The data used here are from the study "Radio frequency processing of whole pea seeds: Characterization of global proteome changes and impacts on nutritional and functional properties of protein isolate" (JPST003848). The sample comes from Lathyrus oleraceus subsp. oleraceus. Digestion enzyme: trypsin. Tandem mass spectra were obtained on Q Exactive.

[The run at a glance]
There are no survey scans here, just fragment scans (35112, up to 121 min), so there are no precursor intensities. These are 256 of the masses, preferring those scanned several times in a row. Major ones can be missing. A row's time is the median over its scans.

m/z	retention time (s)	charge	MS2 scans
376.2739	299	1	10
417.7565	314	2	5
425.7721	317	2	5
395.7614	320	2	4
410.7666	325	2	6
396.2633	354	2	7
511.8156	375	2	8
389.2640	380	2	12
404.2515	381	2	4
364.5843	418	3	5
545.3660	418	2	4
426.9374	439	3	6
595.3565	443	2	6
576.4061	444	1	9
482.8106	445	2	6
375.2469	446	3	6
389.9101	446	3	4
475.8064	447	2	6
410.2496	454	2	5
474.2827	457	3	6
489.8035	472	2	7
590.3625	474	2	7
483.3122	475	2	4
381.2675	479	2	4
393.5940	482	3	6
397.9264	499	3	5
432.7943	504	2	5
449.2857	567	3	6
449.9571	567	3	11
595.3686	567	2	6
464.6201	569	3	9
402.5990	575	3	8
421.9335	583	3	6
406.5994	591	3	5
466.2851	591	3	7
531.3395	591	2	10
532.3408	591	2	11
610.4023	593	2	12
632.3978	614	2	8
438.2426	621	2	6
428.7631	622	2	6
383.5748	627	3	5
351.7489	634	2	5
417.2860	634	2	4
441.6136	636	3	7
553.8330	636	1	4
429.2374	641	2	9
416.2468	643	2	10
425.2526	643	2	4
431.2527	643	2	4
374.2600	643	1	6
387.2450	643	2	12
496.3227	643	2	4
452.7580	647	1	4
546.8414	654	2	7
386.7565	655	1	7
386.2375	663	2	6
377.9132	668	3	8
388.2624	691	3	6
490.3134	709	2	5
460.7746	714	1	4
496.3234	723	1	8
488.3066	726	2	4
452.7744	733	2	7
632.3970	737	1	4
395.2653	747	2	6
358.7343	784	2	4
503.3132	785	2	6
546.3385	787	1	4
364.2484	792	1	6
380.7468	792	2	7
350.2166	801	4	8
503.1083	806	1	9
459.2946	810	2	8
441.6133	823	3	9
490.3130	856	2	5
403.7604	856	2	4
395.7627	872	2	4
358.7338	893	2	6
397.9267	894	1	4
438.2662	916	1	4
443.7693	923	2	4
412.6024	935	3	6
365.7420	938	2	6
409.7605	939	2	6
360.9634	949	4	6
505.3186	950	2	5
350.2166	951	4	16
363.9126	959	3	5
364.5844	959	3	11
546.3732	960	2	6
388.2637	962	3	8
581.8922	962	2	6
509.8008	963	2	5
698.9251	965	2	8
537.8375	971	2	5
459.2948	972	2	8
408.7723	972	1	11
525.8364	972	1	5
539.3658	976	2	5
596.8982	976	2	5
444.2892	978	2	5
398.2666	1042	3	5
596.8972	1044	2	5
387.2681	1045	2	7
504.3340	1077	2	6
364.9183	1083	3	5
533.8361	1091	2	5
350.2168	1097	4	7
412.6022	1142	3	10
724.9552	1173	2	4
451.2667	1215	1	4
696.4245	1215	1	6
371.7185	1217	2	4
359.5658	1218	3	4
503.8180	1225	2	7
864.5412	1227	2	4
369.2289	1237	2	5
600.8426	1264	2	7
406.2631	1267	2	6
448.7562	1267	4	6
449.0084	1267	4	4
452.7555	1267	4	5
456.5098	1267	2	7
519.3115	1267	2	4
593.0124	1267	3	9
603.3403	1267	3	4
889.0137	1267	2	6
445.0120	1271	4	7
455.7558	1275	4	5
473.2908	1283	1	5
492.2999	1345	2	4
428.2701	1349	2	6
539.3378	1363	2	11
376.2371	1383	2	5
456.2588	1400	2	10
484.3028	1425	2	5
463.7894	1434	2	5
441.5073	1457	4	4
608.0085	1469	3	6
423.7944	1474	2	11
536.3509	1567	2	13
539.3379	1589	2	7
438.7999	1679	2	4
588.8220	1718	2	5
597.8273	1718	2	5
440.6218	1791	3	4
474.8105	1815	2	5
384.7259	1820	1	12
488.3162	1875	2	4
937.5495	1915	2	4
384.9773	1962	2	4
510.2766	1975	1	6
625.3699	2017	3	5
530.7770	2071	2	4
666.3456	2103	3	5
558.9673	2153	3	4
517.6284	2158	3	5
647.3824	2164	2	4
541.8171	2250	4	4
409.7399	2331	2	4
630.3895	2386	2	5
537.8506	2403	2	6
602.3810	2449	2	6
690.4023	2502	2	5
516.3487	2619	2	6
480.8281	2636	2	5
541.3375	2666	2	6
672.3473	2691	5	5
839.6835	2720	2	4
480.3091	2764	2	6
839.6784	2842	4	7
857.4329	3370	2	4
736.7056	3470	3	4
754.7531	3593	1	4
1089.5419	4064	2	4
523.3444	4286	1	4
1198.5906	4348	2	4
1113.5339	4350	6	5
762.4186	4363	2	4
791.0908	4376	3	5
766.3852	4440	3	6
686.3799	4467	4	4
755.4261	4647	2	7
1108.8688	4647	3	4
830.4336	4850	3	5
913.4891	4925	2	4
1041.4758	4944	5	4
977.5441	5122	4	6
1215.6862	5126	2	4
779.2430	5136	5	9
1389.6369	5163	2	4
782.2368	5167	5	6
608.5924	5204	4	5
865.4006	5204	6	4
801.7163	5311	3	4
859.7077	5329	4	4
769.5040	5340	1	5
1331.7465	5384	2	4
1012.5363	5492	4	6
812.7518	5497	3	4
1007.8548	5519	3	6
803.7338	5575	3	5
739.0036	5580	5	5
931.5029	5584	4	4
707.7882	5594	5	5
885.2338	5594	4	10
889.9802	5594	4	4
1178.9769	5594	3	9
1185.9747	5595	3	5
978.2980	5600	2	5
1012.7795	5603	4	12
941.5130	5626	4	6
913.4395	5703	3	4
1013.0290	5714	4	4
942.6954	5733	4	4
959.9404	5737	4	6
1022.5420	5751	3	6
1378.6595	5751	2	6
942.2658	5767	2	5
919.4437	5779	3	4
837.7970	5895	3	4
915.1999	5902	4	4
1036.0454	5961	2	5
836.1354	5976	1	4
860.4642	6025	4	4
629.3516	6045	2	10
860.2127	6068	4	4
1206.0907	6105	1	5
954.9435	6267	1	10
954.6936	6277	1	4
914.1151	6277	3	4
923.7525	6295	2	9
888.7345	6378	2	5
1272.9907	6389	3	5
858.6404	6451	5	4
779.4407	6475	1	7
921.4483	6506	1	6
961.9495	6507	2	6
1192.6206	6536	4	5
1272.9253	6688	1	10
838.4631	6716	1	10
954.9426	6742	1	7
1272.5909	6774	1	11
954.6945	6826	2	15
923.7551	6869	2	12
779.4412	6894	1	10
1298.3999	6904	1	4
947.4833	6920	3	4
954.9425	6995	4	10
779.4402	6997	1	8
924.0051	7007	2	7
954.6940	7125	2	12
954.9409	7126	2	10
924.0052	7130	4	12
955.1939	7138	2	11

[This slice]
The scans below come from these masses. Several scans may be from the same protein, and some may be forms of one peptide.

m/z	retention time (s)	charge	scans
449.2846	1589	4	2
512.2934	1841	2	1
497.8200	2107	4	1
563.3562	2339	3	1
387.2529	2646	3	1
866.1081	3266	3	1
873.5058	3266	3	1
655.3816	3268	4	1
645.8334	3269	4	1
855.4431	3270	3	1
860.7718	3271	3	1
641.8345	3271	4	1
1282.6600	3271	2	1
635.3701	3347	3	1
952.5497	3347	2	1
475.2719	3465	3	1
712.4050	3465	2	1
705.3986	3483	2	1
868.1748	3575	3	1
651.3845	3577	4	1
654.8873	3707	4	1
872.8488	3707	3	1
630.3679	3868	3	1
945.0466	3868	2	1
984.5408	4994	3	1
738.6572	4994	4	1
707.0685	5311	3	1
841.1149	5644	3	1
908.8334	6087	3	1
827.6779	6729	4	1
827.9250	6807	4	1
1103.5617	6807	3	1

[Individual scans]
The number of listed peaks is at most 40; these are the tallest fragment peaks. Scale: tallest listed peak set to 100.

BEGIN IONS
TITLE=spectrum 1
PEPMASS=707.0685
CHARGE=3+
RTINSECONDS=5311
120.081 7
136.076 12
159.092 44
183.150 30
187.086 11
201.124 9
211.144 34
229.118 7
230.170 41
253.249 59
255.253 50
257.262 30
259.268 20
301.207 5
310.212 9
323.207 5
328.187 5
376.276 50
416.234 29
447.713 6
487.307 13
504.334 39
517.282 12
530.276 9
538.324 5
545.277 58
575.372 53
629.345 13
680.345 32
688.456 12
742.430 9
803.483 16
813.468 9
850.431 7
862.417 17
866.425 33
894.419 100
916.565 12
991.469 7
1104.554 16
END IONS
Peak labels: y1 at 376.276, y2 at 504.334, y3 at 575.372, y4 at 688.456, y5 at 803.483, y6 at 916.565, b1 at 301.207, b2 at 416.234, b3 at 545.277, b5 at 894.419, b6 at 991.469, b7 at 1104.554, y2-NH3 at 487.307, a3 at 517.282, a5 at 866.425, internal-PL-CO at 183.150, internal-LD-CO at 201.124, internal-PL at 211.144, internal-LD at 229.118, internal-PLV at 310.212, internal-VLD at 328.187, internal-PLVLD at 538.324, imm(Y) at 136.076, imm(W) at 159.092, tag ion at 230.170
Sequence: [+229.1629]-ADEYWPLVLDIAQK[+229.1629] (99%)
From: tyrosine--tRNA ligase (KIW84_062807, A0A9D4W5Z1)

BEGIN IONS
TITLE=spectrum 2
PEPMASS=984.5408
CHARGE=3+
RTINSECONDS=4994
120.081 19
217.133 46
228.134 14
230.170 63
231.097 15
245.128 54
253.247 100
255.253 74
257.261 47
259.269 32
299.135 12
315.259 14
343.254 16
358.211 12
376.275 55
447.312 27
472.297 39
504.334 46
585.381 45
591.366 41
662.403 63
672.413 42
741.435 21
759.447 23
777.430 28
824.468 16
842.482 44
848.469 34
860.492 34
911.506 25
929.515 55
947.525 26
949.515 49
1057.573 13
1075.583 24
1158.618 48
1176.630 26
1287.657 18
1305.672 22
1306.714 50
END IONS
Peak labels: y1 at 376.275, y2 at 447.312, y3 at 504.334, y4 at 591.366, y5 at 662.403, y6 at 777.430, y7 at 848.469, y8 at 949.515, y11 at 1306.714, b1 at 343.254, b2 at 472.297, b3 at 585.381, b4 at 672.413, b5 at 759.447, b6 at 860.492, b7 at 947.525, b8 at 1075.583, b9 at 1176.630, b10 at 1305.672, b5-H2O at 741.435, b6-H2O at 842.482, b7-H2O at 929.515, b8-H2O at 1057.573, b9-H2O at 1158.618, b10-H2O at 1287.657, a1 at 315.259, internal-PF-CO at 217.133, internal-IN at 228.134, internal-TE at 231.097, internal-PF at 245.128, internal-LPF at 358.211, imm(F) at 120.081, tag ion at 230.170
Sequence: [+229.1629]-IELSSTSQTEINLPFITADASGAK[+229.1629] (99%)
From: Heat shock 70 kDa protein, mitochondrial (KIW84_015644, A0A9D5H182)

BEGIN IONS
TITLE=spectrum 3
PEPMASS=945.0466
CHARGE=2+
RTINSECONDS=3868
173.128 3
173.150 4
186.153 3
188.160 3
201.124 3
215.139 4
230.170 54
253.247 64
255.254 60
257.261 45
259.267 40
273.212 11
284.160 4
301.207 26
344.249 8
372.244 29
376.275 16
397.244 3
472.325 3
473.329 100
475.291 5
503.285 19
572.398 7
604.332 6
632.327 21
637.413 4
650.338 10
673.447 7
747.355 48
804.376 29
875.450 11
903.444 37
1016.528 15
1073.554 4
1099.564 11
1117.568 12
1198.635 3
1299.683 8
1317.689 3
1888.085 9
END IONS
Peak labels: y1 at 376.275, y2 at 473.329, y3 at 572.398, y4 at 673.447, b1 at 301.207, b2 at 372.244, b3 at 503.285, b4 at 632.327, b5 at 747.355, b6 at 804.376, b7 at 903.444, b8 at 1016.528, b9 at 1117.568, b11 at 1317.689, b9-H2O at 1099.564, b10-H2O at 1198.635, b11-H2O at 1299.683, a1 at 273.212, a2 at 344.249, a3 at 475.291, a4 at 604.332, a7 at 875.450, internal-TV-CO at 173.128, internal-TV at 201.124, internal-LT at 215.139, internal-VTVP at 397.244, tag ion at 230.170
Sequence: [+229.1629]-AAMEN[+0.9840]GVLTVTVPK[+229.1629] (99%)
From: SHSP domain-containing protein (KIW84_021205, A0A9D4Y754)

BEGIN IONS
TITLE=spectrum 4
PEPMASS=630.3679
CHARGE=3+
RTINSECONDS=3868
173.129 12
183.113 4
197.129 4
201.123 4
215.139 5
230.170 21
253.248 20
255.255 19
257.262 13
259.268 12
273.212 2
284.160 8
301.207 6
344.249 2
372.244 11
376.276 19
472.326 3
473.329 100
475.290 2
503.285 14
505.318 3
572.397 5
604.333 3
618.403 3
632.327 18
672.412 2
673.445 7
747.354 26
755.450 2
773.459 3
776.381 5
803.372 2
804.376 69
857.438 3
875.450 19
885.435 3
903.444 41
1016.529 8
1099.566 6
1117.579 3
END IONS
Same neutral mass as scan 3, at another charge and at about the same time. The peaks in common include scan 3's b6, b7, b8, b9, y1, y2, y3 and y4.
Peak labels: y1 at 376.276, y2 at 473.329, y3 at 572.397, y4 at 673.445, b1 at 301.207, b2 at 372.244, b3 at 503.285, b4 at 632.327, b5 at 747.354, b6 at 804.376, b7 at 903.444, b8 at 1016.529, b9 at 1117.579, b7-H2O at 885.435, b9-H2O at 1099.566, a1 at 273.212, a2 at 344.249, a3 at 475.290, a4 at 604.333, a6 at 776.381, a7 at 875.450, internal-TV-CO at 173.129, internal-TV-H2O at 183.113, internal-VP at 197.129, internal-TV at 201.123, internal-LT at 215.139, tag ion at 230.170
Sequence: [+229.1629]-AAMEN[+0.9840]GVLTVTVPK[+229.1629] (99%)
From: SHSP domain-containing protein (KIW84_021205, A0A9D4Y754)

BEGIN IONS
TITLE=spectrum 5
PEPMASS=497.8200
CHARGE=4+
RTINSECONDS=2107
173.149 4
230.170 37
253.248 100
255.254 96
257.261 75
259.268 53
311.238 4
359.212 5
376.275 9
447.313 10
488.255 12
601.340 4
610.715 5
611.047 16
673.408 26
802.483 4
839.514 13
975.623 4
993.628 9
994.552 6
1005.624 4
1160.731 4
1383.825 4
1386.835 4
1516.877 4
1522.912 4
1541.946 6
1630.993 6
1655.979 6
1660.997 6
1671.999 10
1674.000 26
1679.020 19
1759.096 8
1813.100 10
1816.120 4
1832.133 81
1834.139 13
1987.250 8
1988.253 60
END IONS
Peak labels: y1 at 376.275, y2 at 447.313, y4 at 673.408, b1 at 359.212, b2 at 488.255, b3 at 601.340, b7 at 1541.946, parent at 1988.253, tag ion at 230.170
Sequence: [+229.1629]-EEIK[+229.1629]K[+229.1629]PEAK[+229.1629] (90%)
From: SHSP domain-containing protein (KIW84_021205, A0A9D4Y754)

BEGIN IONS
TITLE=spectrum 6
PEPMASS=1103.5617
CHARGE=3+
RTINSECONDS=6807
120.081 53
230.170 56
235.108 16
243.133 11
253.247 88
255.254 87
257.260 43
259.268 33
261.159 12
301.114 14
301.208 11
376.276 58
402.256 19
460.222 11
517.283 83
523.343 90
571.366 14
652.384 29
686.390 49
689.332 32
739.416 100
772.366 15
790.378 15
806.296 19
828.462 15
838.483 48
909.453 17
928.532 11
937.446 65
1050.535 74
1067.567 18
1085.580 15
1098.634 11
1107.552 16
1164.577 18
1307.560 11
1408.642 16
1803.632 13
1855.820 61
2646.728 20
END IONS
Peak labels: y1 at 376.276, y2 at 523.343, y3 at 652.384, y4 at 739.416, y5 at 838.483, y7 at 1098.634, b1 at 301.208, b2 at 402.256, b3 at 517.283, b5 at 689.332, b6 at 790.378, b7 at 937.446, b8 at 1050.535, b9 at 1107.552, b10 at 1164.577, b12 at 1408.642, b16 at 1855.820, b6-H2O at 772.366, a7 at 909.453, internal-LE at 243.133, internal-FL at 261.159, internal-DNA at 301.114, imm(F) at 120.081, tag ion at 230.170
Sequence: [+229.1629]-ATN[+0.9840]GDTFLGGEDFDNALLEFLVSEFK[+229.1629] (99%)
From: Heat shock 70 kDa protein, mitochondrial (KIW84_015644, A0A9D5H182)

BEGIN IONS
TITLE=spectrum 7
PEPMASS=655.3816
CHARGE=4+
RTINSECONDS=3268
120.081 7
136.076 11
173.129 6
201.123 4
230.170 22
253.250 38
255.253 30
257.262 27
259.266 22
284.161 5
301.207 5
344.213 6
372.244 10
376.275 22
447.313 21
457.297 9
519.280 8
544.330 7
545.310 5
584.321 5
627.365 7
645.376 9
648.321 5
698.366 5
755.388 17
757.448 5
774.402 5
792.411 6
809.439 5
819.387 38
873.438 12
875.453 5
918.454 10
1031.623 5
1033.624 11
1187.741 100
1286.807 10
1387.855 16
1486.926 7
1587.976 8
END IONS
Against scan 4, the neutral mass is about 729.42 Da heavier. The peaks in common include that scan's b1, b2 and y1.
Peak labels: y1 at 376.275, y6 at 1187.741, y7 at 1286.807, y8 at 1387.855, y9 at 1486.926, y10 at 1587.976, b1 at 301.207, b2 at 372.244, b3 at 519.280, b4 at 648.321, b6 at 819.387, b7 at 918.454, b4-CH4SO at 584.321, b5-CH4SO at 698.366, b6-CH4SO at 755.388, internal-TV-CO at 173.129, internal-TV at 201.123, tag ion at 230.170
Sequence: [+229.1629]-AAM[+15.9949]ENGVLTVTVPK[+229.1629]EEVK[+229.1629] (99%)
From: a variant or close relative of SHSP domain-containing protein (KIW84_021205, A0A9D4Y754)

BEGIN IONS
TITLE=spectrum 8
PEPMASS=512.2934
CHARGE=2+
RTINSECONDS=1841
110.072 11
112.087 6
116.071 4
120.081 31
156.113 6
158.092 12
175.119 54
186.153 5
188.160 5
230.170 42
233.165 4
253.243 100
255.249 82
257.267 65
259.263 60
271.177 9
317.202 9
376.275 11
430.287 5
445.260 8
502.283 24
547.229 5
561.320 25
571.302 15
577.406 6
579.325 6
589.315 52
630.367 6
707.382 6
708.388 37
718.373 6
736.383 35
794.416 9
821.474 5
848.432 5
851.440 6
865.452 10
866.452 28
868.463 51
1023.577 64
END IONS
Peak labels: y1 at 175.119, y5 at 579.325, y6 at 707.382, b1 at 317.202, b2 at 445.260, b3 at 502.283, b4 at 589.315, b5 at 736.383, y1-NH3 at 158.092, y2-NH3 at 271.177, y5-H2O at 561.320, b4-H2O at 571.302, b5-H2O at 718.373, a5 at 708.388, parent at 1023.577, imm(R-NH3) at 112.087, imm(F) at 120.081, tag ion at 230.170
Sequence: [+229.1629]-SQGSFLR (99%)
From: SHSP domain-containing protein (KIW84_021205, A0A9D4Y754)

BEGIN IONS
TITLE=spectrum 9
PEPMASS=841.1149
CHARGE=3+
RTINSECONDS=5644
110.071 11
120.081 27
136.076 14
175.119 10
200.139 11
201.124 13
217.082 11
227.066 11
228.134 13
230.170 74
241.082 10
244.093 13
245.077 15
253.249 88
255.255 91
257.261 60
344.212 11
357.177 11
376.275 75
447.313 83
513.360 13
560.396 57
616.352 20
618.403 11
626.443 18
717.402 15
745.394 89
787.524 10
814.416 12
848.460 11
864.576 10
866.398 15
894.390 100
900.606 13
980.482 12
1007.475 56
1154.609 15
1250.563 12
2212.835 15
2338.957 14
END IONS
Peak labels: y1 at 376.275, y2 at 447.313, y3 at 560.396, y5 at 787.524, y6 at 900.606, b4 at 616.352, b5 at 745.394, b6 at 894.390, b7 at 1007.475, b9 at 1250.563, a5 at 717.402, a6 at 866.398, internal-LN-CO at 200.139, internal-DE-CO at 217.082, internal-DE-H2O at 227.066, internal-LN at 228.134, internal-QD at 244.093, internal-DE at 245.077, internal-IQD at 357.177, tag ion at 230.170
Sequence: [+229.1629]-SIGEEC[+45.9877]IQDEELLNLLAK[+229.1629] (90%)
From: tyrosine--tRNA ligase (KIW84_062807, A0A9D4W5Z1)

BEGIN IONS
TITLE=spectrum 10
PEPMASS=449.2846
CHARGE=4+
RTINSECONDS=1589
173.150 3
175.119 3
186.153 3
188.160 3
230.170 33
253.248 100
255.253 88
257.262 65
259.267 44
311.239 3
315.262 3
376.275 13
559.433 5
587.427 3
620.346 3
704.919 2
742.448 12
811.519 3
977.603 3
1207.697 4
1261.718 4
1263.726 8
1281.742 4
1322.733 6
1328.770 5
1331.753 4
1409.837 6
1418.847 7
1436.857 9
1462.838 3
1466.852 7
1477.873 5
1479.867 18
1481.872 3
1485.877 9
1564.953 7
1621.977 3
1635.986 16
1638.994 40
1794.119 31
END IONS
Peak labels: y1 at 376.275, y3 at 620.346, y4 at 977.603, y6 at 1207.697, b1 at 587.427, b6 at 1418.847, a1 at 559.433, parent at 1794.119, tag ion at 230.170
Sequence: [+229.1629]-K[+229.1629]TEK[+229.1629]EDK[+229.1629] (80%)
From: SHSP domain-containing protein (KIW84_021205, A0A9D4Y754), if the peptide is right

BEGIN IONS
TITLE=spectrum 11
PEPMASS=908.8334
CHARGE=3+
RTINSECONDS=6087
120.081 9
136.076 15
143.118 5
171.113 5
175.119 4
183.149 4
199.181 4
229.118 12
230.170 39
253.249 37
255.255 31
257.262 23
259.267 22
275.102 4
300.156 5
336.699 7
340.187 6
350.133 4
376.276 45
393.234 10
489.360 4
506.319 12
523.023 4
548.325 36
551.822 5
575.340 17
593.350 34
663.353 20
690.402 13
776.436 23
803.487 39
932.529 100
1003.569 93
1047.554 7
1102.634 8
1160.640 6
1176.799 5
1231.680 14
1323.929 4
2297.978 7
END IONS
Peak labels: y1 at 376.276, y3 at 548.325, y4 at 663.353, y5 at 776.436, y8 at 1047.554, y9 at 1160.640, b1 at 393.234, b2 at 506.319, b3 at 593.350, b4 at 690.402, b5 at 803.487, b6 at 932.529, b7 at 1003.569, b8 at 1102.634, b9 at 1231.680, b3-H2O at 575.340, internal-AV-CO at 143.118, internal-AV at 171.113, internal-VE at 229.118, internal-EAV at 300.156, internal-PIE at 340.187, internal-EYG at 350.133, imm(Y) at 136.076, tag ion at 230.170
Sequence: [+229.1629]-YLSPIEAVEYGIIDGVIDGDK[+229.1629] (99%)
From: ATP-dependent Clp protease proteolytic subunit (KIW84_024125, A0A9D4YKP0)

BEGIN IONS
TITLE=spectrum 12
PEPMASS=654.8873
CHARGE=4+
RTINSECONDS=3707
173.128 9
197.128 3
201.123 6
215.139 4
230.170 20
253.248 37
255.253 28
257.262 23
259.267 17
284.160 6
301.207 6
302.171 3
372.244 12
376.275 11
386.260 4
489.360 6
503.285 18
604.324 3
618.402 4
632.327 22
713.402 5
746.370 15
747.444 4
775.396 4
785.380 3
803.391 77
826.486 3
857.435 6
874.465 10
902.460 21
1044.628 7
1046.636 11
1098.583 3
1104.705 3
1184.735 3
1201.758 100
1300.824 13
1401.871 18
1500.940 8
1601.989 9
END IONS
Relative to scan 4, the neutral mass is about 727.44 Da heavier. The peaks in common include scan 4's b1, b2, b3, b4 and y1.
Peak labels: y1 at 376.275, y2 at 489.360, y3 at 618.402, y4 at 747.444, y5 at 1104.705, y6 at 1201.758, y7 at 1300.824, y8 at 1401.871, y9 at 1500.940, y10 at 1601.989, b1 at 301.207, b2 at 372.244, b3 at 503.285, b4 at 632.327, b5 at 746.370, b6 at 803.391, b7 at 902.460, y6-NH3 at 1184.735, b6-H2O at 785.380, b9-H2O at 1098.583, a6 at 775.396, a7 at 874.465, internal-TV-CO at 173.128, internal-VP at 197.128, internal-TV at 201.123, internal-LT at 215.139, internal-TVT-H2O at 284.160, internal-TVT at 302.171, internal-PK[+229.1629]EE at 713.402, internal-PK[+229.1629]EEI at 826.486, tag ion at 230.170
Sequence: [+229.1629]-AAMENGVLTVTVPK[+229.1629]EEIK[+229.1629] (99%)
From: SHSP domain-containing protein (KIW84_021205, A0A9D4Y754)

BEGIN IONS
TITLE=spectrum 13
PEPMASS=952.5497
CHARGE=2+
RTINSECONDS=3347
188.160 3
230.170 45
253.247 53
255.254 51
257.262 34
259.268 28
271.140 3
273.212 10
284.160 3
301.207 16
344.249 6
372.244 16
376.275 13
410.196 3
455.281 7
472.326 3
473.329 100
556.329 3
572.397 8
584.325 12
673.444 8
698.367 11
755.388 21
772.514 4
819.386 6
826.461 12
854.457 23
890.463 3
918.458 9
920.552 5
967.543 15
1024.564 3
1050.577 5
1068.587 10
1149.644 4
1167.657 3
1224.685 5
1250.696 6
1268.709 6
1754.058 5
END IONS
Compared with scan 7, this peptide measures about 714.41 Da lighter. Recurring here: that scan's b1, b2, b6, b7 and y1. Shifted by that mass: that scan's y6 to 473.329 (y2 here), y7 to 572.397 (y3 here), y8 to 673.444 (y4 here), y9 to 772.514 (y5 here).
Peak labels: y1 at 376.275, y2 at 473.329, y3 at 572.397, y4 at 673.444, y5 at 772.514, b1 at 301.207, b2 at 372.244, b6 at 819.386, b7 at 918.458, b3-CH4SO at 455.281, b4-CH4SO at 584.325, b5-CH4SO at 698.367, b6-CH4SO at 755.388, b7-CH4SO at 854.457, b8-CH4SO at 967.543, b9-CH4SO at 1068.587, b10-CH4SO at 1167.657, b11-CH4SO at 1268.709, a1 at 273.212, a2 at 344.249, a7 at 890.463, parent-CH4SO++ at 920.552, internal-NGV at 271.140, tag ion at 230.170
Sequence: [+229.1629]-AAM[+15.9949]ENGVLTVTVPK[+229.1629] (98%)
From: SHSP domain-containing protein (KIW84_021205, A0A9D4Y754)

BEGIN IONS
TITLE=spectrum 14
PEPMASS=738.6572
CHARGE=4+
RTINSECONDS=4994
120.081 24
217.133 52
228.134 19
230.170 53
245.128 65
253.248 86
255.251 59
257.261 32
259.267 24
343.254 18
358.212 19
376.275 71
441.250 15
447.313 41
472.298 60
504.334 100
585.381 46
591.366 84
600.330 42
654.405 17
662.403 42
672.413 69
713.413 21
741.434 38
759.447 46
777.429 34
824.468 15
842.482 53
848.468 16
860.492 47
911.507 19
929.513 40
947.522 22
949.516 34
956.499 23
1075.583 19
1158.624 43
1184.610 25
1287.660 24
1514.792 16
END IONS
The same neutral mass as scan 2, in a different charge state and at about the same time. The peaks in common include that scan's y1, y2, y3, y4, y5, y6, y7 and y8.
Peak labels: y1 at 376.275, y2 at 447.313, y3 at 504.334, y4 at 591.366, y5 at 662.403, y6 at 777.429, y7 at 848.468, y8 at 949.516, b1 at 343.254, b2 at 472.298, b3 at 585.381, b4 at 672.413, b5 at 759.447, b6 at 860.492, b7 at 947.522, b8 at 1075.583, b4-H2O at 654.405, b5-H2O at 741.434, b6-H2O at 842.482, b7-H2O at 929.513, b9-H2O at 1158.624, b10-H2O at 1287.660, b12-H2O at 1514.792, internal-PF-CO at 217.133, internal-IN at 228.134, internal-PF at 245.128, internal-LPF at 358.212, imm(F) at 120.081, tag ion at 230.170
Sequence: [+229.1629]-IELSSTSQTEINLPFITADASGAK[+229.1629] (99%)
From: Heat shock 70 kDa protein, mitochondrial (KIW84_015644, A0A9D5H182)

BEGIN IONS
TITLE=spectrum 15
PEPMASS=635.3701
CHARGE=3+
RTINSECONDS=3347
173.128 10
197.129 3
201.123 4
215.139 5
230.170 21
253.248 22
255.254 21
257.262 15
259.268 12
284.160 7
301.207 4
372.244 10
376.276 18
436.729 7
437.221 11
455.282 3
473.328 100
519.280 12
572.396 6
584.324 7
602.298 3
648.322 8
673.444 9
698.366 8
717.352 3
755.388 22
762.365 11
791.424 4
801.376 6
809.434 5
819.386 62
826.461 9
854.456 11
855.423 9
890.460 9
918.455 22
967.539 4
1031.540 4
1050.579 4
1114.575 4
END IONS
The same neutral mass as scan 13, at another charge and at about the same time. Shared peaks include that scan's b1, b2, b6, b7, y1, y2, y3 and y4.
Peak labels: y1 at 376.276, y2 at 473.328, y3 at 572.396, y4 at 673.444, b1 at 301.207, b2 at 372.244, b3 at 519.280, b4 at 648.322, b5 at 762.365, b6 at 819.386, b7 at 918.455, b8 at 1031.540, b3-CH4SO at 455.282, b4-CH4SO at 584.324, b5-CH4SO at 698.366, b6-CH4SO at 755.388, b6-H2O at 801.376, b7-CH4SO at 854.456, b8-CH4SO at 967.539, b9-H2O at 1114.575, a7 at 890.460, internal-TV-CO at 173.128, internal-VP at 197.129, internal-TV at 201.123, internal-LT at 215.139, tag ion at 230.170
Sequence: [+229.1629]-AAM[+15.9949]ENGVLTVTVPK[+229.1629] (85%)
From: SHSP domain-containing protein (KIW84_021205, A0A9D4Y754)

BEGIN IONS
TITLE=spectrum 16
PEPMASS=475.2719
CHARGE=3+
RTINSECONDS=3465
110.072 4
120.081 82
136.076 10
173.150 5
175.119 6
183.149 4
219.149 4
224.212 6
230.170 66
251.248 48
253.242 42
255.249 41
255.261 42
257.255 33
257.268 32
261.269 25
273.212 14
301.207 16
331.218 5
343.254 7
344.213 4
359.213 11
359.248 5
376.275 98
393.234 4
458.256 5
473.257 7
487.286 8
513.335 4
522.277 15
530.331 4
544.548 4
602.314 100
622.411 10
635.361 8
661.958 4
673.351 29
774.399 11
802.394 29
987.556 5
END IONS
Peak labels: y1 at 376.275, y3 at 622.411, b1 at 301.207, b2 at 487.286, b3 at 602.314, b4 at 673.351, b5 at 802.394, y1-NH3 at 359.248, a1 at 273.212, a5 at 774.399, imm(F) at 120.081, tag ion at 230.170
Sequence: [+229.1629]-AWDAEFVK[+229.1629] (98%)
From: SKP1-like protein (KIW84_024450, A0A9D4YHQ6)

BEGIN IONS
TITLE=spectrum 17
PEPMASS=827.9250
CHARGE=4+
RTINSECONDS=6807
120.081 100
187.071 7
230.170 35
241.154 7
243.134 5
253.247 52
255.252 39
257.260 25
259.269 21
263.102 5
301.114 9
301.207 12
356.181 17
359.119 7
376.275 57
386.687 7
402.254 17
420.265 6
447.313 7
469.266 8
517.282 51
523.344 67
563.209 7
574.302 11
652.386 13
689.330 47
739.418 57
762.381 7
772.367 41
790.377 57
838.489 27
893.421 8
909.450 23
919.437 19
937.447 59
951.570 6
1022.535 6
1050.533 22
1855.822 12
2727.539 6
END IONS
Same neutral mass as scan 6, in a different charge state and at about the same time. Shared peaks include that scan's b7, b8, b16, y1, y2, y3, y4 and y5.
Peak labels: y1 at 376.275, y2 at 523.344, y3 at 652.386, y4 at 739.418, y5 at 838.489, y6 at 951.570, b1 at 301.207, b2 at 402.254, b3 at 517.282, b4 at 574.302, b5 at 689.330, b6 at 790.377, b7 at 937.447, b8 at 1050.533, b16 at 1855.822, b6-H2O at 772.367, b7-H2O at 919.437, a6 at 762.381, a7 at 909.450, a8 at 1022.535, internal-GE at 187.071, internal-LE at 243.134, internal-DF at 263.102, internal-DNA at 301.114, internal-GGED at 359.119, imm(F) at 120.081, tag ion at 230.170
Sequence: [+229.1629]-ATN[+0.9840]GDTFLGGEDFDNALLEFLVSEFK[+229.1629] (99%)
From: Heat shock 70 kDa protein, mitochondrial (KIW84_015644, A0A9D5H182)

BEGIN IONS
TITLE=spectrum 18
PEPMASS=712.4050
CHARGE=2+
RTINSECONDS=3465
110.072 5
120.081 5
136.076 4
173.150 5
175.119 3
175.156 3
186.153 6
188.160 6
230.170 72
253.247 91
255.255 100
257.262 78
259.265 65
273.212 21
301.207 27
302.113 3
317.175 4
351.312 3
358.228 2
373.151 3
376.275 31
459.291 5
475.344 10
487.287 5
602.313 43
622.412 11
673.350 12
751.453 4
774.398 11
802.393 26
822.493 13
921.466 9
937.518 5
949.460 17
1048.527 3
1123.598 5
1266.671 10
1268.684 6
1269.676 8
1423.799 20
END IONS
The same neutral mass as scan 16, at another charge and at about the same time. Recurring here: that scan's b1, b2, b3, b4, b5, y1 and y3.
Peak labels: y1 at 376.275, y2 at 475.344, y3 at 622.412, y4 at 751.453, y5 at 822.493, y6 at 937.518, y7 at 1123.598, b1 at 301.207, b2 at 487.287, b3 at 602.313, b4 at 673.350, b5 at 802.393, b6 at 949.460, b7 at 1048.527, a1 at 273.212, a2 at 459.291, a5 at 774.398, a6 at 921.466, parent at 1423.799, internal-WDA at 373.151, imm(F) at 120.081, tag ion at 230.170
Sequence: [+229.1629]-AWDAEFVK[+229.1629] (99%)
From: SKP1-like protein (KIW84_024450, A0A9D4YHQ6)

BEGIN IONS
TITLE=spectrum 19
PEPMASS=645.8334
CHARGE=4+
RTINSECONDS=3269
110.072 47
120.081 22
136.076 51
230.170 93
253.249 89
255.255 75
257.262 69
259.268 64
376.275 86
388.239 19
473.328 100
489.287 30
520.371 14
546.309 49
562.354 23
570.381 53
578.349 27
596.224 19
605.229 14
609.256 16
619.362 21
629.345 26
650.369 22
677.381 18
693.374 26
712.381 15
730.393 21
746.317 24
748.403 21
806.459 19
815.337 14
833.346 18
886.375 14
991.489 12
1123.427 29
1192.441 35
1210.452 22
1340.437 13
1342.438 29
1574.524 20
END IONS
Peak labels: y1 at 376.275, y2 at 578.349, y3 at 693.374, y4 at 806.459, b2 at 388.239, b3 at 489.287, b4 at 546.309, b6 at 748.403, b8 at 991.489, b5-H2O at 629.345, b6-H2O at 730.393, imm(H) at 110.072, imm(F) at 120.081, tag ion at 230.170
Sequence: [+229.1629]-SATGTTNETAAFANAHIDW[+15.9949]K[+229.1629] (35%)
From: SHSP domain-containing protein (KIW84_021205, A0A9D4Y754), if the peptide is right

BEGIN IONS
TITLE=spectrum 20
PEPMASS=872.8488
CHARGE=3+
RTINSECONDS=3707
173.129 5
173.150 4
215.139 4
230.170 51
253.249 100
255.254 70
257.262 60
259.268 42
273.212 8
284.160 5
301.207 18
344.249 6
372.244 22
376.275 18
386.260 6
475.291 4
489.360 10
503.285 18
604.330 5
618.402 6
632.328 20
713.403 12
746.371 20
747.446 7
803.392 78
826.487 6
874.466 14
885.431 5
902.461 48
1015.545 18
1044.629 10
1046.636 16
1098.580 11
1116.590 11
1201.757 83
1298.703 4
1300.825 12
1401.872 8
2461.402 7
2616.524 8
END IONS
The same neutral mass as scan 12, at another charge and at about the same time. Shared peaks include that scan's b7, y1, y2, y3, y4, y6, y7 and y8.
Peak labels: y1 at 376.275, y2 at 489.360, y3 at 618.402, y4 at 747.446, y6 at 1201.757, y7 at 1300.825, y8 at 1401.872, b1 at 301.207, b2 at 372.244, b3 at 503.285, b4 at 632.328, b5 at 746.371, b6 at 803.392, b7 at 902.461, b8 at 1015.545, b9 at 1116.590, b7-NH3 at 885.431, b9-H2O at 1098.580, b11-H2O at 1298.703, a1 at 273.212, a2 at 344.249, a3 at 475.291, a4 at 604.330, a7 at 874.466, parent at 2616.524, internal-LT at 215.139, internal-PK[+229.1629]EE at 713.403, internal-PK[+229.1629]EEI at 826.487, tag ion at 230.170
Sequence: [+229.1629]-AAMENGVLTVTVPK[+229.1629]EEIK[+229.1629] (99%)
From: SHSP domain-containing protein (KIW84_021205, A0A9D4Y754)

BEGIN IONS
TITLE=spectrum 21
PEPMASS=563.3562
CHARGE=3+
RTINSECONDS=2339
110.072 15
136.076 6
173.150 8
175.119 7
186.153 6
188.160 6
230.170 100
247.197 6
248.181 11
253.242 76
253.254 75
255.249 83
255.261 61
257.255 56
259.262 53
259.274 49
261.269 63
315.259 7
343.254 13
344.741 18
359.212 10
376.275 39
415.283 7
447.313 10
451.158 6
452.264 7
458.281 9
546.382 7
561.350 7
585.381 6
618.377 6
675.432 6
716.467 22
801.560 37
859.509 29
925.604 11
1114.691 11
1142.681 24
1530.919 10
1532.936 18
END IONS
Peak labels: y1 at 376.275, y2 at 447.313, y3 at 546.382, y6 at 859.509, b1 at 359.212, b2 at 716.467, b3++ at 415.283, b6 at 1142.681, a3 at 801.560, a6 at 1114.691, tag ion at 230.170
Sequence: [+229.1629]-EK[+229.1629]IPSEVAK[+229.1629] (99%)
From: Heat shock 70 kDa protein, mitochondrial (KIW84_015644, A0A9D5H182)

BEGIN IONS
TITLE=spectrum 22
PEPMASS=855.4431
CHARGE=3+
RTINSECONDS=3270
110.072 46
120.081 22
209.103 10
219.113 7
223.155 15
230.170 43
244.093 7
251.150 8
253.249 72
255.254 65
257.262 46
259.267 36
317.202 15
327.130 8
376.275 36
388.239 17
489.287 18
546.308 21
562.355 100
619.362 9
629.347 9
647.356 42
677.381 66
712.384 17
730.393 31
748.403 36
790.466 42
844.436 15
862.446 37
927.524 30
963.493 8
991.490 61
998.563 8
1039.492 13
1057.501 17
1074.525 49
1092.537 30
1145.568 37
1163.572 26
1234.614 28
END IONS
Peak labels: y1 at 376.275, y2 at 562.355, y3 at 677.381, y4 at 790.466, y5 at 927.524, y6 at 998.563, b1 at 317.202, b2 at 388.239, b3 at 489.287, b4 at 546.308, b5 at 647.356, b6 at 748.403, b7 at 862.446, b8 at 991.490, b9 at 1092.537, b10 at 1163.572, b11 at 1234.614, b5-H2O at 629.347, b6-H2O at 730.393, b7-H2O at 844.436, b9-H2O at 1074.525, b10-H2O at 1145.568, a5 at 619.362, a8 at 963.493, internal-AH at 209.103, internal-AF at 219.113, internal-HI-CO at 223.155, internal-NE at 244.093, internal-HI at 251.150, imm(H) at 110.072, imm(F) at 120.081, tag ion at 230.170
Sequence: [+229.1629]-SATGTTNETAAFANAHIDWK[+229.1629] (99%)
From: SHSP domain-containing protein (KIW84_021205, A0A9D4Y754)

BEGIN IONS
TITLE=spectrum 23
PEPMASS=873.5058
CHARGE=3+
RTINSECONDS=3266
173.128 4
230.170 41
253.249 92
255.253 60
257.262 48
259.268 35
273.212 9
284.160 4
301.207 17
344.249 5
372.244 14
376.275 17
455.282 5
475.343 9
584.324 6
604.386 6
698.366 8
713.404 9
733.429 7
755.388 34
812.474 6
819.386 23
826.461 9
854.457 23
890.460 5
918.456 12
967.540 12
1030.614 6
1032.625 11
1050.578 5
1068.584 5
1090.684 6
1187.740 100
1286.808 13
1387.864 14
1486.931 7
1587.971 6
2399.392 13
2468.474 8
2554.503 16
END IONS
The same neutral mass as scan 7, in a different charge state and at about the same time. The peaks in common include scan 7's b6, b7, y1, y6, y7, y8, y9 and y10.
Peak labels: y1 at 376.275, y2 at 475.343, y3 at 604.386, y4 at 733.429, y5 at 1090.684, y6 at 1187.740, y7 at 1286.808, y8 at 1387.864, y9 at 1486.931, y10 at 1587.971, b1 at 301.207, b2 at 372.244, b6 at 819.386, b7 at 918.456, b3-CH4SO at 455.282, b4-CH4SO at 584.324, b5-CH4SO at 698.366, b6-CH4SO at 755.388, b7-CH4SO at 854.457, b8-CH4SO at 967.540, b9-CH4SO at 1068.584, a1 at 273.212, a2 at 344.249, a7 at 890.460, internal-PK[+229.1629]EE at 713.404, internal-PK[+229.1629]EEV at 812.474, tag ion at 230.170
Sequence: [+229.1629]-AAM[+15.9949]ENGVLTVTVPK[+229.1629]EEVK[+229.1629] (99%)
From: a variant or close relative of SHSP domain-containing protein (KIW84_021205, A0A9D4Y754)

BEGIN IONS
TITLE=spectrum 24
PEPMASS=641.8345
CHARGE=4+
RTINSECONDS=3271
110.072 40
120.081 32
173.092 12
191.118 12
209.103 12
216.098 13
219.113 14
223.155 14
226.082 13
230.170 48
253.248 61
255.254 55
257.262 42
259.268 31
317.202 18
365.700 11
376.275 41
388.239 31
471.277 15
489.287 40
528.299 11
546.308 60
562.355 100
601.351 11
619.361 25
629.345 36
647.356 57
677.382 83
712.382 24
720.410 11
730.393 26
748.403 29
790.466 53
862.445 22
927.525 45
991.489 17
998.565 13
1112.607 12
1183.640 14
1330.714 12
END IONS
The same neutral mass as scan 22, in a different charge state and at about the same time. The peaks in common include scan 22's b7, b8, y1, y2, y3, y4, y5 and y6.
Peak labels: y1 at 376.275, y2 at 562.355, y3 at 677.382, y4 at 790.466, y5 at 927.525, y6 at 998.565, y7 at 1112.607, y8 at 1183.640, y9 at 1330.714, b1 at 317.202, b2 at 388.239, b3 at 489.287, b4 at 546.308, b5 at 647.356, b6 at 748.403, b7 at 862.445, b8 at 991.489, b3-H2O at 471.277, b4-H2O at 528.299, b5-H2O at 629.345, b6-H2O at 730.393, a5 at 619.361, a6 at 720.410, internal-AT at 173.092, internal-AF-CO at 191.118, internal-AH at 209.103, internal-TN at 216.098, internal-AF at 219.113, imm(H) at 110.072, imm(F) at 120.081, tag ion at 230.170
Sequence: [+229.1629]-SATGTTNETAAFANAHIDWK[+229.1629] (99%)
From: SHSP domain-containing protein (KIW84_021205, A0A9D4Y754)

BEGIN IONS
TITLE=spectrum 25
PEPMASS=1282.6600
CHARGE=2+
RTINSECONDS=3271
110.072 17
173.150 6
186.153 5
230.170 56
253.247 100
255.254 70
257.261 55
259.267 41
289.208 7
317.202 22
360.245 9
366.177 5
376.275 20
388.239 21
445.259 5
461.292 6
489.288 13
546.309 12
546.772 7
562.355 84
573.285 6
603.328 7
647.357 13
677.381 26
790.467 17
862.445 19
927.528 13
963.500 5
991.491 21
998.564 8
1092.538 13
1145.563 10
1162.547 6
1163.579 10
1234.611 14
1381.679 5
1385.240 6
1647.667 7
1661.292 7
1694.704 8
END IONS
Same neutral mass as scan 22, in a different charge state and at about the same time. The peaks in common include that scan's b10, b11, y1, y2, y3, y4, y5 and y6.
Peak labels: y1 at 376.275, y2 at 562.355, y3 at 677.381, y4 at 790.467, y5 at 927.528, y6 at 998.564, b1 at 317.202, b2 at 388.239, b3 at 489.288, b4 at 546.309, b5 at 647.357, b7 at 862.445, b8 at 991.491, b9 at 1092.538, b10 at 1163.579, b11 at 1234.611, b12 at 1381.679, b10-H2O at 1145.563, a1 at 289.208, a2 at 360.245, a3 at 461.292, a8 at 963.500, internal-HID at 366.177, imm(H) at 110.072, tag ion at 230.170
Sequence: [+229.1629]-SATGTTNETAAFANAHIDWK[+229.1629] (99%)
From: SHSP domain-containing protein (KIW84_021205, A0A9D4Y754)

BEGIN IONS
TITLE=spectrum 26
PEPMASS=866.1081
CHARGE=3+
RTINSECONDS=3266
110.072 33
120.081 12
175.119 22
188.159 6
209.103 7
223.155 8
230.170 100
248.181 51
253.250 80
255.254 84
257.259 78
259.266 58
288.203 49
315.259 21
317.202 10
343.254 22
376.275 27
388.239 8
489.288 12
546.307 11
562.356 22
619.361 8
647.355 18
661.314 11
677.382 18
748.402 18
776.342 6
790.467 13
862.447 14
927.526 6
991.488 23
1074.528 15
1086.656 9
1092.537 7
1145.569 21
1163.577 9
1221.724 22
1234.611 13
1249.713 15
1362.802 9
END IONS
Peak labels: none
Sequence: not identified

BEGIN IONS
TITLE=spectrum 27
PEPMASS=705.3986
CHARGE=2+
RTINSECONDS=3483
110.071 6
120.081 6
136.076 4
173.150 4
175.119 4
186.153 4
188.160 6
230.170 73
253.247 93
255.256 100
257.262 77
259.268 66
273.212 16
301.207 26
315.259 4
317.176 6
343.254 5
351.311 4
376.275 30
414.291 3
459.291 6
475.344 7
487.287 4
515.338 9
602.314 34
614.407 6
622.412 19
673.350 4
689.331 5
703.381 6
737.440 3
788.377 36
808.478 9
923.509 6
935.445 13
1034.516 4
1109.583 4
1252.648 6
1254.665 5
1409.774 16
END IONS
Peak labels: y1 at 376.275, y2 at 475.344, y3 at 622.412, y4 at 737.440, y5 at 808.478, y6 at 923.509, y7 at 1109.583, b1 at 301.207, b2 at 487.287, b3 at 602.314, b4 at 673.350, b5 at 788.377, b6 at 935.445, b7 at 1034.516, a1 at 273.212, a2 at 459.291, parent at 1409.774, imm(F) at 120.081, tag ion at 230.170
Sequence: [+229.1629]-AWDADFVK[+229.1629] (99%)
From: a variant or close relative of SKP1-like protein (KIW84_024450, A0A9D4YHQ6)

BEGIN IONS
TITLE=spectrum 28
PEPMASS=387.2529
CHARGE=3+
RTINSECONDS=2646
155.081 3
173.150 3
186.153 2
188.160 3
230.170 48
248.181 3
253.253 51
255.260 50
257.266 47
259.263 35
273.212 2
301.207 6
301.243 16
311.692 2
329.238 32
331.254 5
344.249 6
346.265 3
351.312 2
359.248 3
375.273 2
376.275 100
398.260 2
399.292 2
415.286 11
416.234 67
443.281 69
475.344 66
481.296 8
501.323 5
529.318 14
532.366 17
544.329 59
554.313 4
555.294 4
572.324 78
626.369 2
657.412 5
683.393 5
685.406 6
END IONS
Peak labels: y1 at 376.275, y2 at 475.344, y3 at 532.366, b1 at 301.207, b2 at 416.234, b3 at 529.318, b4 at 626.369, b5 at 683.393, y1-NH3 at 359.248, a1 at 273.212, a3 at 501.323, tag ion at 230.170
Sequence: [+229.1629]-ADLPGVK[+229.1629] picked at isotope +2 (99%)
From: SHSP domain-containing protein (KIW84_021205, A0A9D4Y754)

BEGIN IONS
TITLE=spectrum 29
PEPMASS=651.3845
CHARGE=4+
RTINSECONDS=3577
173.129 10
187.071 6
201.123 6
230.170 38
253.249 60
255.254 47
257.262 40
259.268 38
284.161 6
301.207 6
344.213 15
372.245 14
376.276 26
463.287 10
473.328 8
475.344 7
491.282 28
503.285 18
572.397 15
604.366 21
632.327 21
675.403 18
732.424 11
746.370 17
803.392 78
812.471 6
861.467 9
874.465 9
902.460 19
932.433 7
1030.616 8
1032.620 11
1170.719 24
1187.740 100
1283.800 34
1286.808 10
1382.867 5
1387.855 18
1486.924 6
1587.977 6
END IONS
Compared with scan 23, this peptide measures about 15.99 Da lighter. The peaks in common include scan 23's b2, y1, y2, y6, y7, y8, y9 and y10. Moved by the same mass: scan 23's b6 to 803.392, b7 to 902.460.
Peak labels: y1 at 376.276, y2 at 475.344, y6 at 1187.740, y7 at 1286.808, y8 at 1387.855, y8+++ at 463.287, y9 at 1486.924, y10 at 1587.977, b1 at 301.207, b2 at 372.245, b3 at 503.285, b4 at 632.327, b5 at 746.370, b6 at 803.392, b7 at 902.460, y6-NH3 at 1170.719, a7 at 874.465, internal-TV-CO at 173.129, internal-TV at 201.123, internal-PK[+229.1629]EEV at 812.471, tag ion at 230.170
Sequence: [+229.1629]-AAMENGVLTVTVPK[+229.1629]EEVK[+229.1629] (99%)
From: a variant or close relative of SHSP domain-containing protein (KIW84_021205, A0A9D4Y754)
Probable second peptide in the scan: [+229.1629]-NFLAGEEDNVISQVQRPVK[+229.1629]/4 at m/z 651.12, with b2 at 491.282, y3 at 572.397, b3 at 604.366, b4 at 675.403, b5 at 732.424, b6 at 861.467, y9 at 1283.800, y10 at 1382.867

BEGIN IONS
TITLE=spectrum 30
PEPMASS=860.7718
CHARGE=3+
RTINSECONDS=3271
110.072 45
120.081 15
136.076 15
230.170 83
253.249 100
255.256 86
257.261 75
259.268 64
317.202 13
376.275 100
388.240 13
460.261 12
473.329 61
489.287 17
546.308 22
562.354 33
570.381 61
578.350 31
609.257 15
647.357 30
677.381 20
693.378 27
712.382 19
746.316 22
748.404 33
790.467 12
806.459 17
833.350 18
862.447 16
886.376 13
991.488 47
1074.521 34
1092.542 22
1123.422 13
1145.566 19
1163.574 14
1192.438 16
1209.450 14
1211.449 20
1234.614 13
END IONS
Peak labels: y1 at 376.275, y2 at 562.354, y3 at 677.381, y4 at 790.467, b1 at 317.202, b2 at 388.240, b3 at 489.287, b4 at 546.308, b5 at 647.357, b6 at 748.404, b7 at 862.447, b8 at 991.488, b9 at 1092.542, b10 at 1163.574, b11 at 1234.614, b9-H2O at 1074.521, b10-H2O at 1145.566, imm(H) at 110.072, imm(F) at 120.081, tag ion at 230.170
Sequence: [+229.1629]-SATGTTNETAAFANAH[+15.9949]IDWK[+229.1629] (40%); or [+229.1629]-SATGTTNETAAFANAHIDW[+15.9949]K[+229.1629] (30%)
Positional isomers that this scan does not fully resolve.
From: SHSP domain-containing protein (KIW84_021205, A0A9D4Y754), if the peptide is right

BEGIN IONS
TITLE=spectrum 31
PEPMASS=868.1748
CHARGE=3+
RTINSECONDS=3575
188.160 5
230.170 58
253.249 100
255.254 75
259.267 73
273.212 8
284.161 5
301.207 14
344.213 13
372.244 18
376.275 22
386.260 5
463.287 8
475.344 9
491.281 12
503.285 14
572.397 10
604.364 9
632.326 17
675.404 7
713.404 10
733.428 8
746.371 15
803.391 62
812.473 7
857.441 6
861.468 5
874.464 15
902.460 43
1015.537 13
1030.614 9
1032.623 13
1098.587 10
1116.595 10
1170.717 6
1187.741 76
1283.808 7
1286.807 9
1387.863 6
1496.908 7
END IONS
Same neutral mass as scan 29, at another charge and at about the same time. Recurring here: scan 29's b5, b6, b7, y1, y2, y6, y7 and y8.
Peak labels: y1 at 376.275, y2 at 475.344, y4 at 733.428, y6 at 1187.741, y7 at 1286.807, y8 at 1387.863, b1 at 301.207, b2 at 372.244, b3 at 503.285, b4 at 632.326, b5 at 746.371, b6 at 803.391, b7 at 902.460, b8 at 1015.537, b9 at 1116.595, y6-NH3 at 1170.717, b9-H2O at 1098.587, a1 at 273.212, a7 at 874.464, internal-PK[+229.1629]EE at 713.404, internal-PK[+229.1629]EEV at 812.473, tag ion at 230.170
Sequence: [+229.1629]-AAMENGVLTVTVPK[+229.1629]EEVK[+229.1629] (99%)
From: a variant or close relative of SHSP domain-containing protein (KIW84_021205, A0A9D4Y754)

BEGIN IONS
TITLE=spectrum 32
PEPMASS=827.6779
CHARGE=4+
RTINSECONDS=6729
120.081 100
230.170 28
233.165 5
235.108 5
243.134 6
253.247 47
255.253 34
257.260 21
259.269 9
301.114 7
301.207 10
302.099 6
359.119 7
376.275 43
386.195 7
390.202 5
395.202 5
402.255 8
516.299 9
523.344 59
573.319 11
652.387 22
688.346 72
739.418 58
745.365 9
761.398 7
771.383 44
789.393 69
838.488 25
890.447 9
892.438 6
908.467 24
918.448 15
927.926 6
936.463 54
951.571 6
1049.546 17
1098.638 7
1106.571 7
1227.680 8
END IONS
Compared with scan 6, this peptide measures about 0.98 Da lighter. Recurring here: scan 6's b1, b2, y1, y2, y3, y4, y5 and y7. Moved by the same mass: that scan's b3 to 516.299, b5 to 688.346, b6 to 789.393, b7 to 936.463, b8 to 1049.546.
Peak labels: y1 at 376.275, y2 at 523.344, y3 at 652.387, y4 at 739.418, y5 at 838.488, y6 at 951.571, y7 at 1098.638, y8 at 1227.680, b1 at 301.207, b2 at 402.255, b3 at 516.299, b4 at 573.319, b5 at 688.346, b6 at 789.393, b7 at 936.463, b8 at 1049.546, b9 at 1106.571, b6-H2O at 771.383, b7-H2O at 918.448, a6 at 761.398, a7 at 908.467, internal-LE at 243.134, internal-DNA at 301.114, internal-GED at 302.099, internal-GGED at 359.119, internal-LEF at 390.202, imm(F) at 120.081, tag ion at 230.170
Sequence: [+229.1629]-ATNGDTFLGGEDFDNALLEFLVSEFK[+229.1629] (99%)
From: Heat shock 70 kDa protein, mitochondrial (KIW84_015644, A0A9D5H182)

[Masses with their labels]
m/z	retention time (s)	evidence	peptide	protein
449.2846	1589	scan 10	[+229.1629]-K[+229.1629]TEK[+229.1629]EDK[+229.1629] (uncertain)	SHSP domain-containing protein (A0A9D4Y754), if the peptide is right
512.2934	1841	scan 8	[+229.1629]-SQGSFLR	SHSP domain-containing protein (A0A9D4Y754)
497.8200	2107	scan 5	[+229.1629]-EEIK[+229.1629]K[+229.1629]PEAK[+229.1629]	SHSP domain-containing protein (A0A9D4Y754)
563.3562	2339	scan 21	[+229.1629]-EK[+229.1629]IPSEVAK[+229.1629]	Heat shock 70 kDa protein, mitochondrial (A0A9D5H182)
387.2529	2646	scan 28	[+229.1629]-ADLPGVK[+229.1629] picked at isotope +2	SHSP domain-containing protein (A0A9D4Y754)
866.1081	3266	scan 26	unknown	-
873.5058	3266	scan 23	[+229.1629]-AAM[+15.9949]ENGVLTVTVPK[+229.1629]EEVK[+229.1629]	a variant or close relative of SHSP domain-containing protein (A0A9D4Y754)
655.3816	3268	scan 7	[+229.1629]-AAM[+15.9949]ENGVLTVTVPK[+229.1629]EEVK[+229.1629]	a variant or close relative of SHSP domain-containing protein (A0A9D4Y754)
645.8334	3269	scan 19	[+229.1629]-SATGTTNETAAFANAHIDW[+15.9949]K[+229.1629] (only a guess)	SHSP domain-containing protein (A0A9D4Y754), if the peptide is right
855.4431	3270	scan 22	[+229.1629]-SATGTTNETAAFANAHIDWK[+229.1629]	SHSP domain-containing protein (A0A9D4Y754)
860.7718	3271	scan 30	[+229.1629]-SATGTTNETAAFANAH[+15.9949]IDWK[+229.1629] (only a guess)	SHSP domain-containing protein (A0A9D4Y754), if the peptide is right
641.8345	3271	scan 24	[+229.1629]-SATGTTNETAAFANAHIDWK[+229.1629]	SHSP domain-containing protein (A0A9D4Y754)
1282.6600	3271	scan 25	[+229.1629]-SATGTTNETAAFANAHIDWK[+229.1629]	SHSP domain-containing protein (A0A9D4Y754)
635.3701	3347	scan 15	[+229.1629]-AAM[+15.9949]ENGVLTVTVPK[+229.1629]	SHSP domain-containing protein (A0A9D4Y754)
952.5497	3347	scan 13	[+229.1629]-AAM[+15.9949]ENGVLTVTVPK[+229.1629]	SHSP domain-containing protein (A0A9D4Y754)
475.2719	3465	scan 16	[+229.1629]-AWDAEFVK[+229.1629]	SKP1-like protein (A0A9D4YHQ6)
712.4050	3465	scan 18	[+229.1629]-AWDAEFVK[+229.1629]	SKP1-like protein (A0A9D4YHQ6)
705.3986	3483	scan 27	[+229.1629]-AWDADFVK[+229.1629]	a variant or close relative of SKP1-like protein (A0A9D4YHQ6)
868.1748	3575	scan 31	[+229.1629]-AAMENGVLTVTVPK[+229.1629]EEVK[+229.1629]	a variant or close relative of SHSP domain-containing protein (A0A9D4Y754)
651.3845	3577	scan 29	[+229.1629]-AAMENGVLTVTVPK[+229.1629]EEVK[+229.1629]	a variant or close relative of SHSP domain-containing protein (A0A9D4Y754)
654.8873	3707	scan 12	[+229.1629]-AAMENGVLTVTVPK[+229.1629]EEIK[+229.1629]	SHSP domain-containing protein (A0A9D4Y754)
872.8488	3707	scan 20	[+229.1629]-AAMENGVLTVTVPK[+229.1629]EEIK[+229.1629]	SHSP domain-containing protein (A0A9D4Y754)
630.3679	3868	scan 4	[+229.1629]-AAMEN[+0.9840]GVLTVTVPK[+229.1629]	SHSP domain-containing protein (A0A9D4Y754)
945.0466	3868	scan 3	[+229.1629]-AAMEN[+0.9840]GVLTVTVPK[+229.1629]	SHSP domain-containing protein (A0A9D4Y754)
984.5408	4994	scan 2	[+229.1629]-IELSSTSQTEINLPFITADASGAK[+229.1629]	Heat shock 70 kDa protein, mitochondrial (A0A9D5H182)
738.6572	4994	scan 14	[+229.1629]-IELSSTSQTEINLPFITADASGAK[+229.1629]	Heat shock 70 kDa protein, mitochondrial (A0A9D5H182)
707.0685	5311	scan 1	[+229.1629]-ADEYWPLVLDIAQK[+229.1629]	tyrosine--tRNA ligase (A0A9D4W5Z1)
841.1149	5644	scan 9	[+229.1629]-SIGEEC[+45.9877]IQDEELLNLLAK[+229.1629]	tyrosine--tRNA ligase (A0A9D4W5Z1)
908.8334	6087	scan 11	[+229.1629]-YLSPIEAVEYGIIDGVIDGDK[+229.1629]	ATP-dependent Clp protease proteolytic subunit (A0A9D4YKP0)
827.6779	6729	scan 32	[+229.1629]-ATNGDTFLGGEDFDNALLEFLVSEFK[+229.1629]	Heat shock 70 kDa protein, mitochondrial (A0A9D5H182)
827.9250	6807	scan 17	[+229.1629]-ATN[+0.9840]GDTFLGGEDFDNALLEFLVSEFK[+229.1629]	Heat shock 70 kDa protein, mitochondrial (A0A9D5H182)
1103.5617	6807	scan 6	[+229.1629]-ATN[+0.9840]GDTFLGGEDFDNALLEFLVSEFK[+229.1629]	Heat shock 70 kDa protein, mitochondrial (A0A9D5H182)

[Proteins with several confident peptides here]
- Scans 1 and 9: 2 peptides of tyrosine--tRNA ligase (KIW84_062807, A0A9D4W5Z1). These scans cover residues 41-58 and 154-167 of its 380 residues.
- Scans 2, 6, 14, 17, 21 and 32: 3 peptides of Heat shock 70 kDa protein, mitochondrial (KIW84_015644, A0A9D5H182). These scans cover residues 267-292, 318-341 and 602-610 of its 678 residues.
- Scans 3, 4, 5, 7, 8, 12, 13, 15, 20, 22, 23, 24, 25, 28, 29 and 31: 7 peptides of SHSP domain-containing protein (KIW84_021205, A0A9D4Y754) or of its close relatives. Scans 10, 19 and 30 may belong here too.
- Scans 16, 18 and 27: 2 peptides of SKP1-like protein (KIW84_024450, A0A9D4YHQ6) or of its close relatives.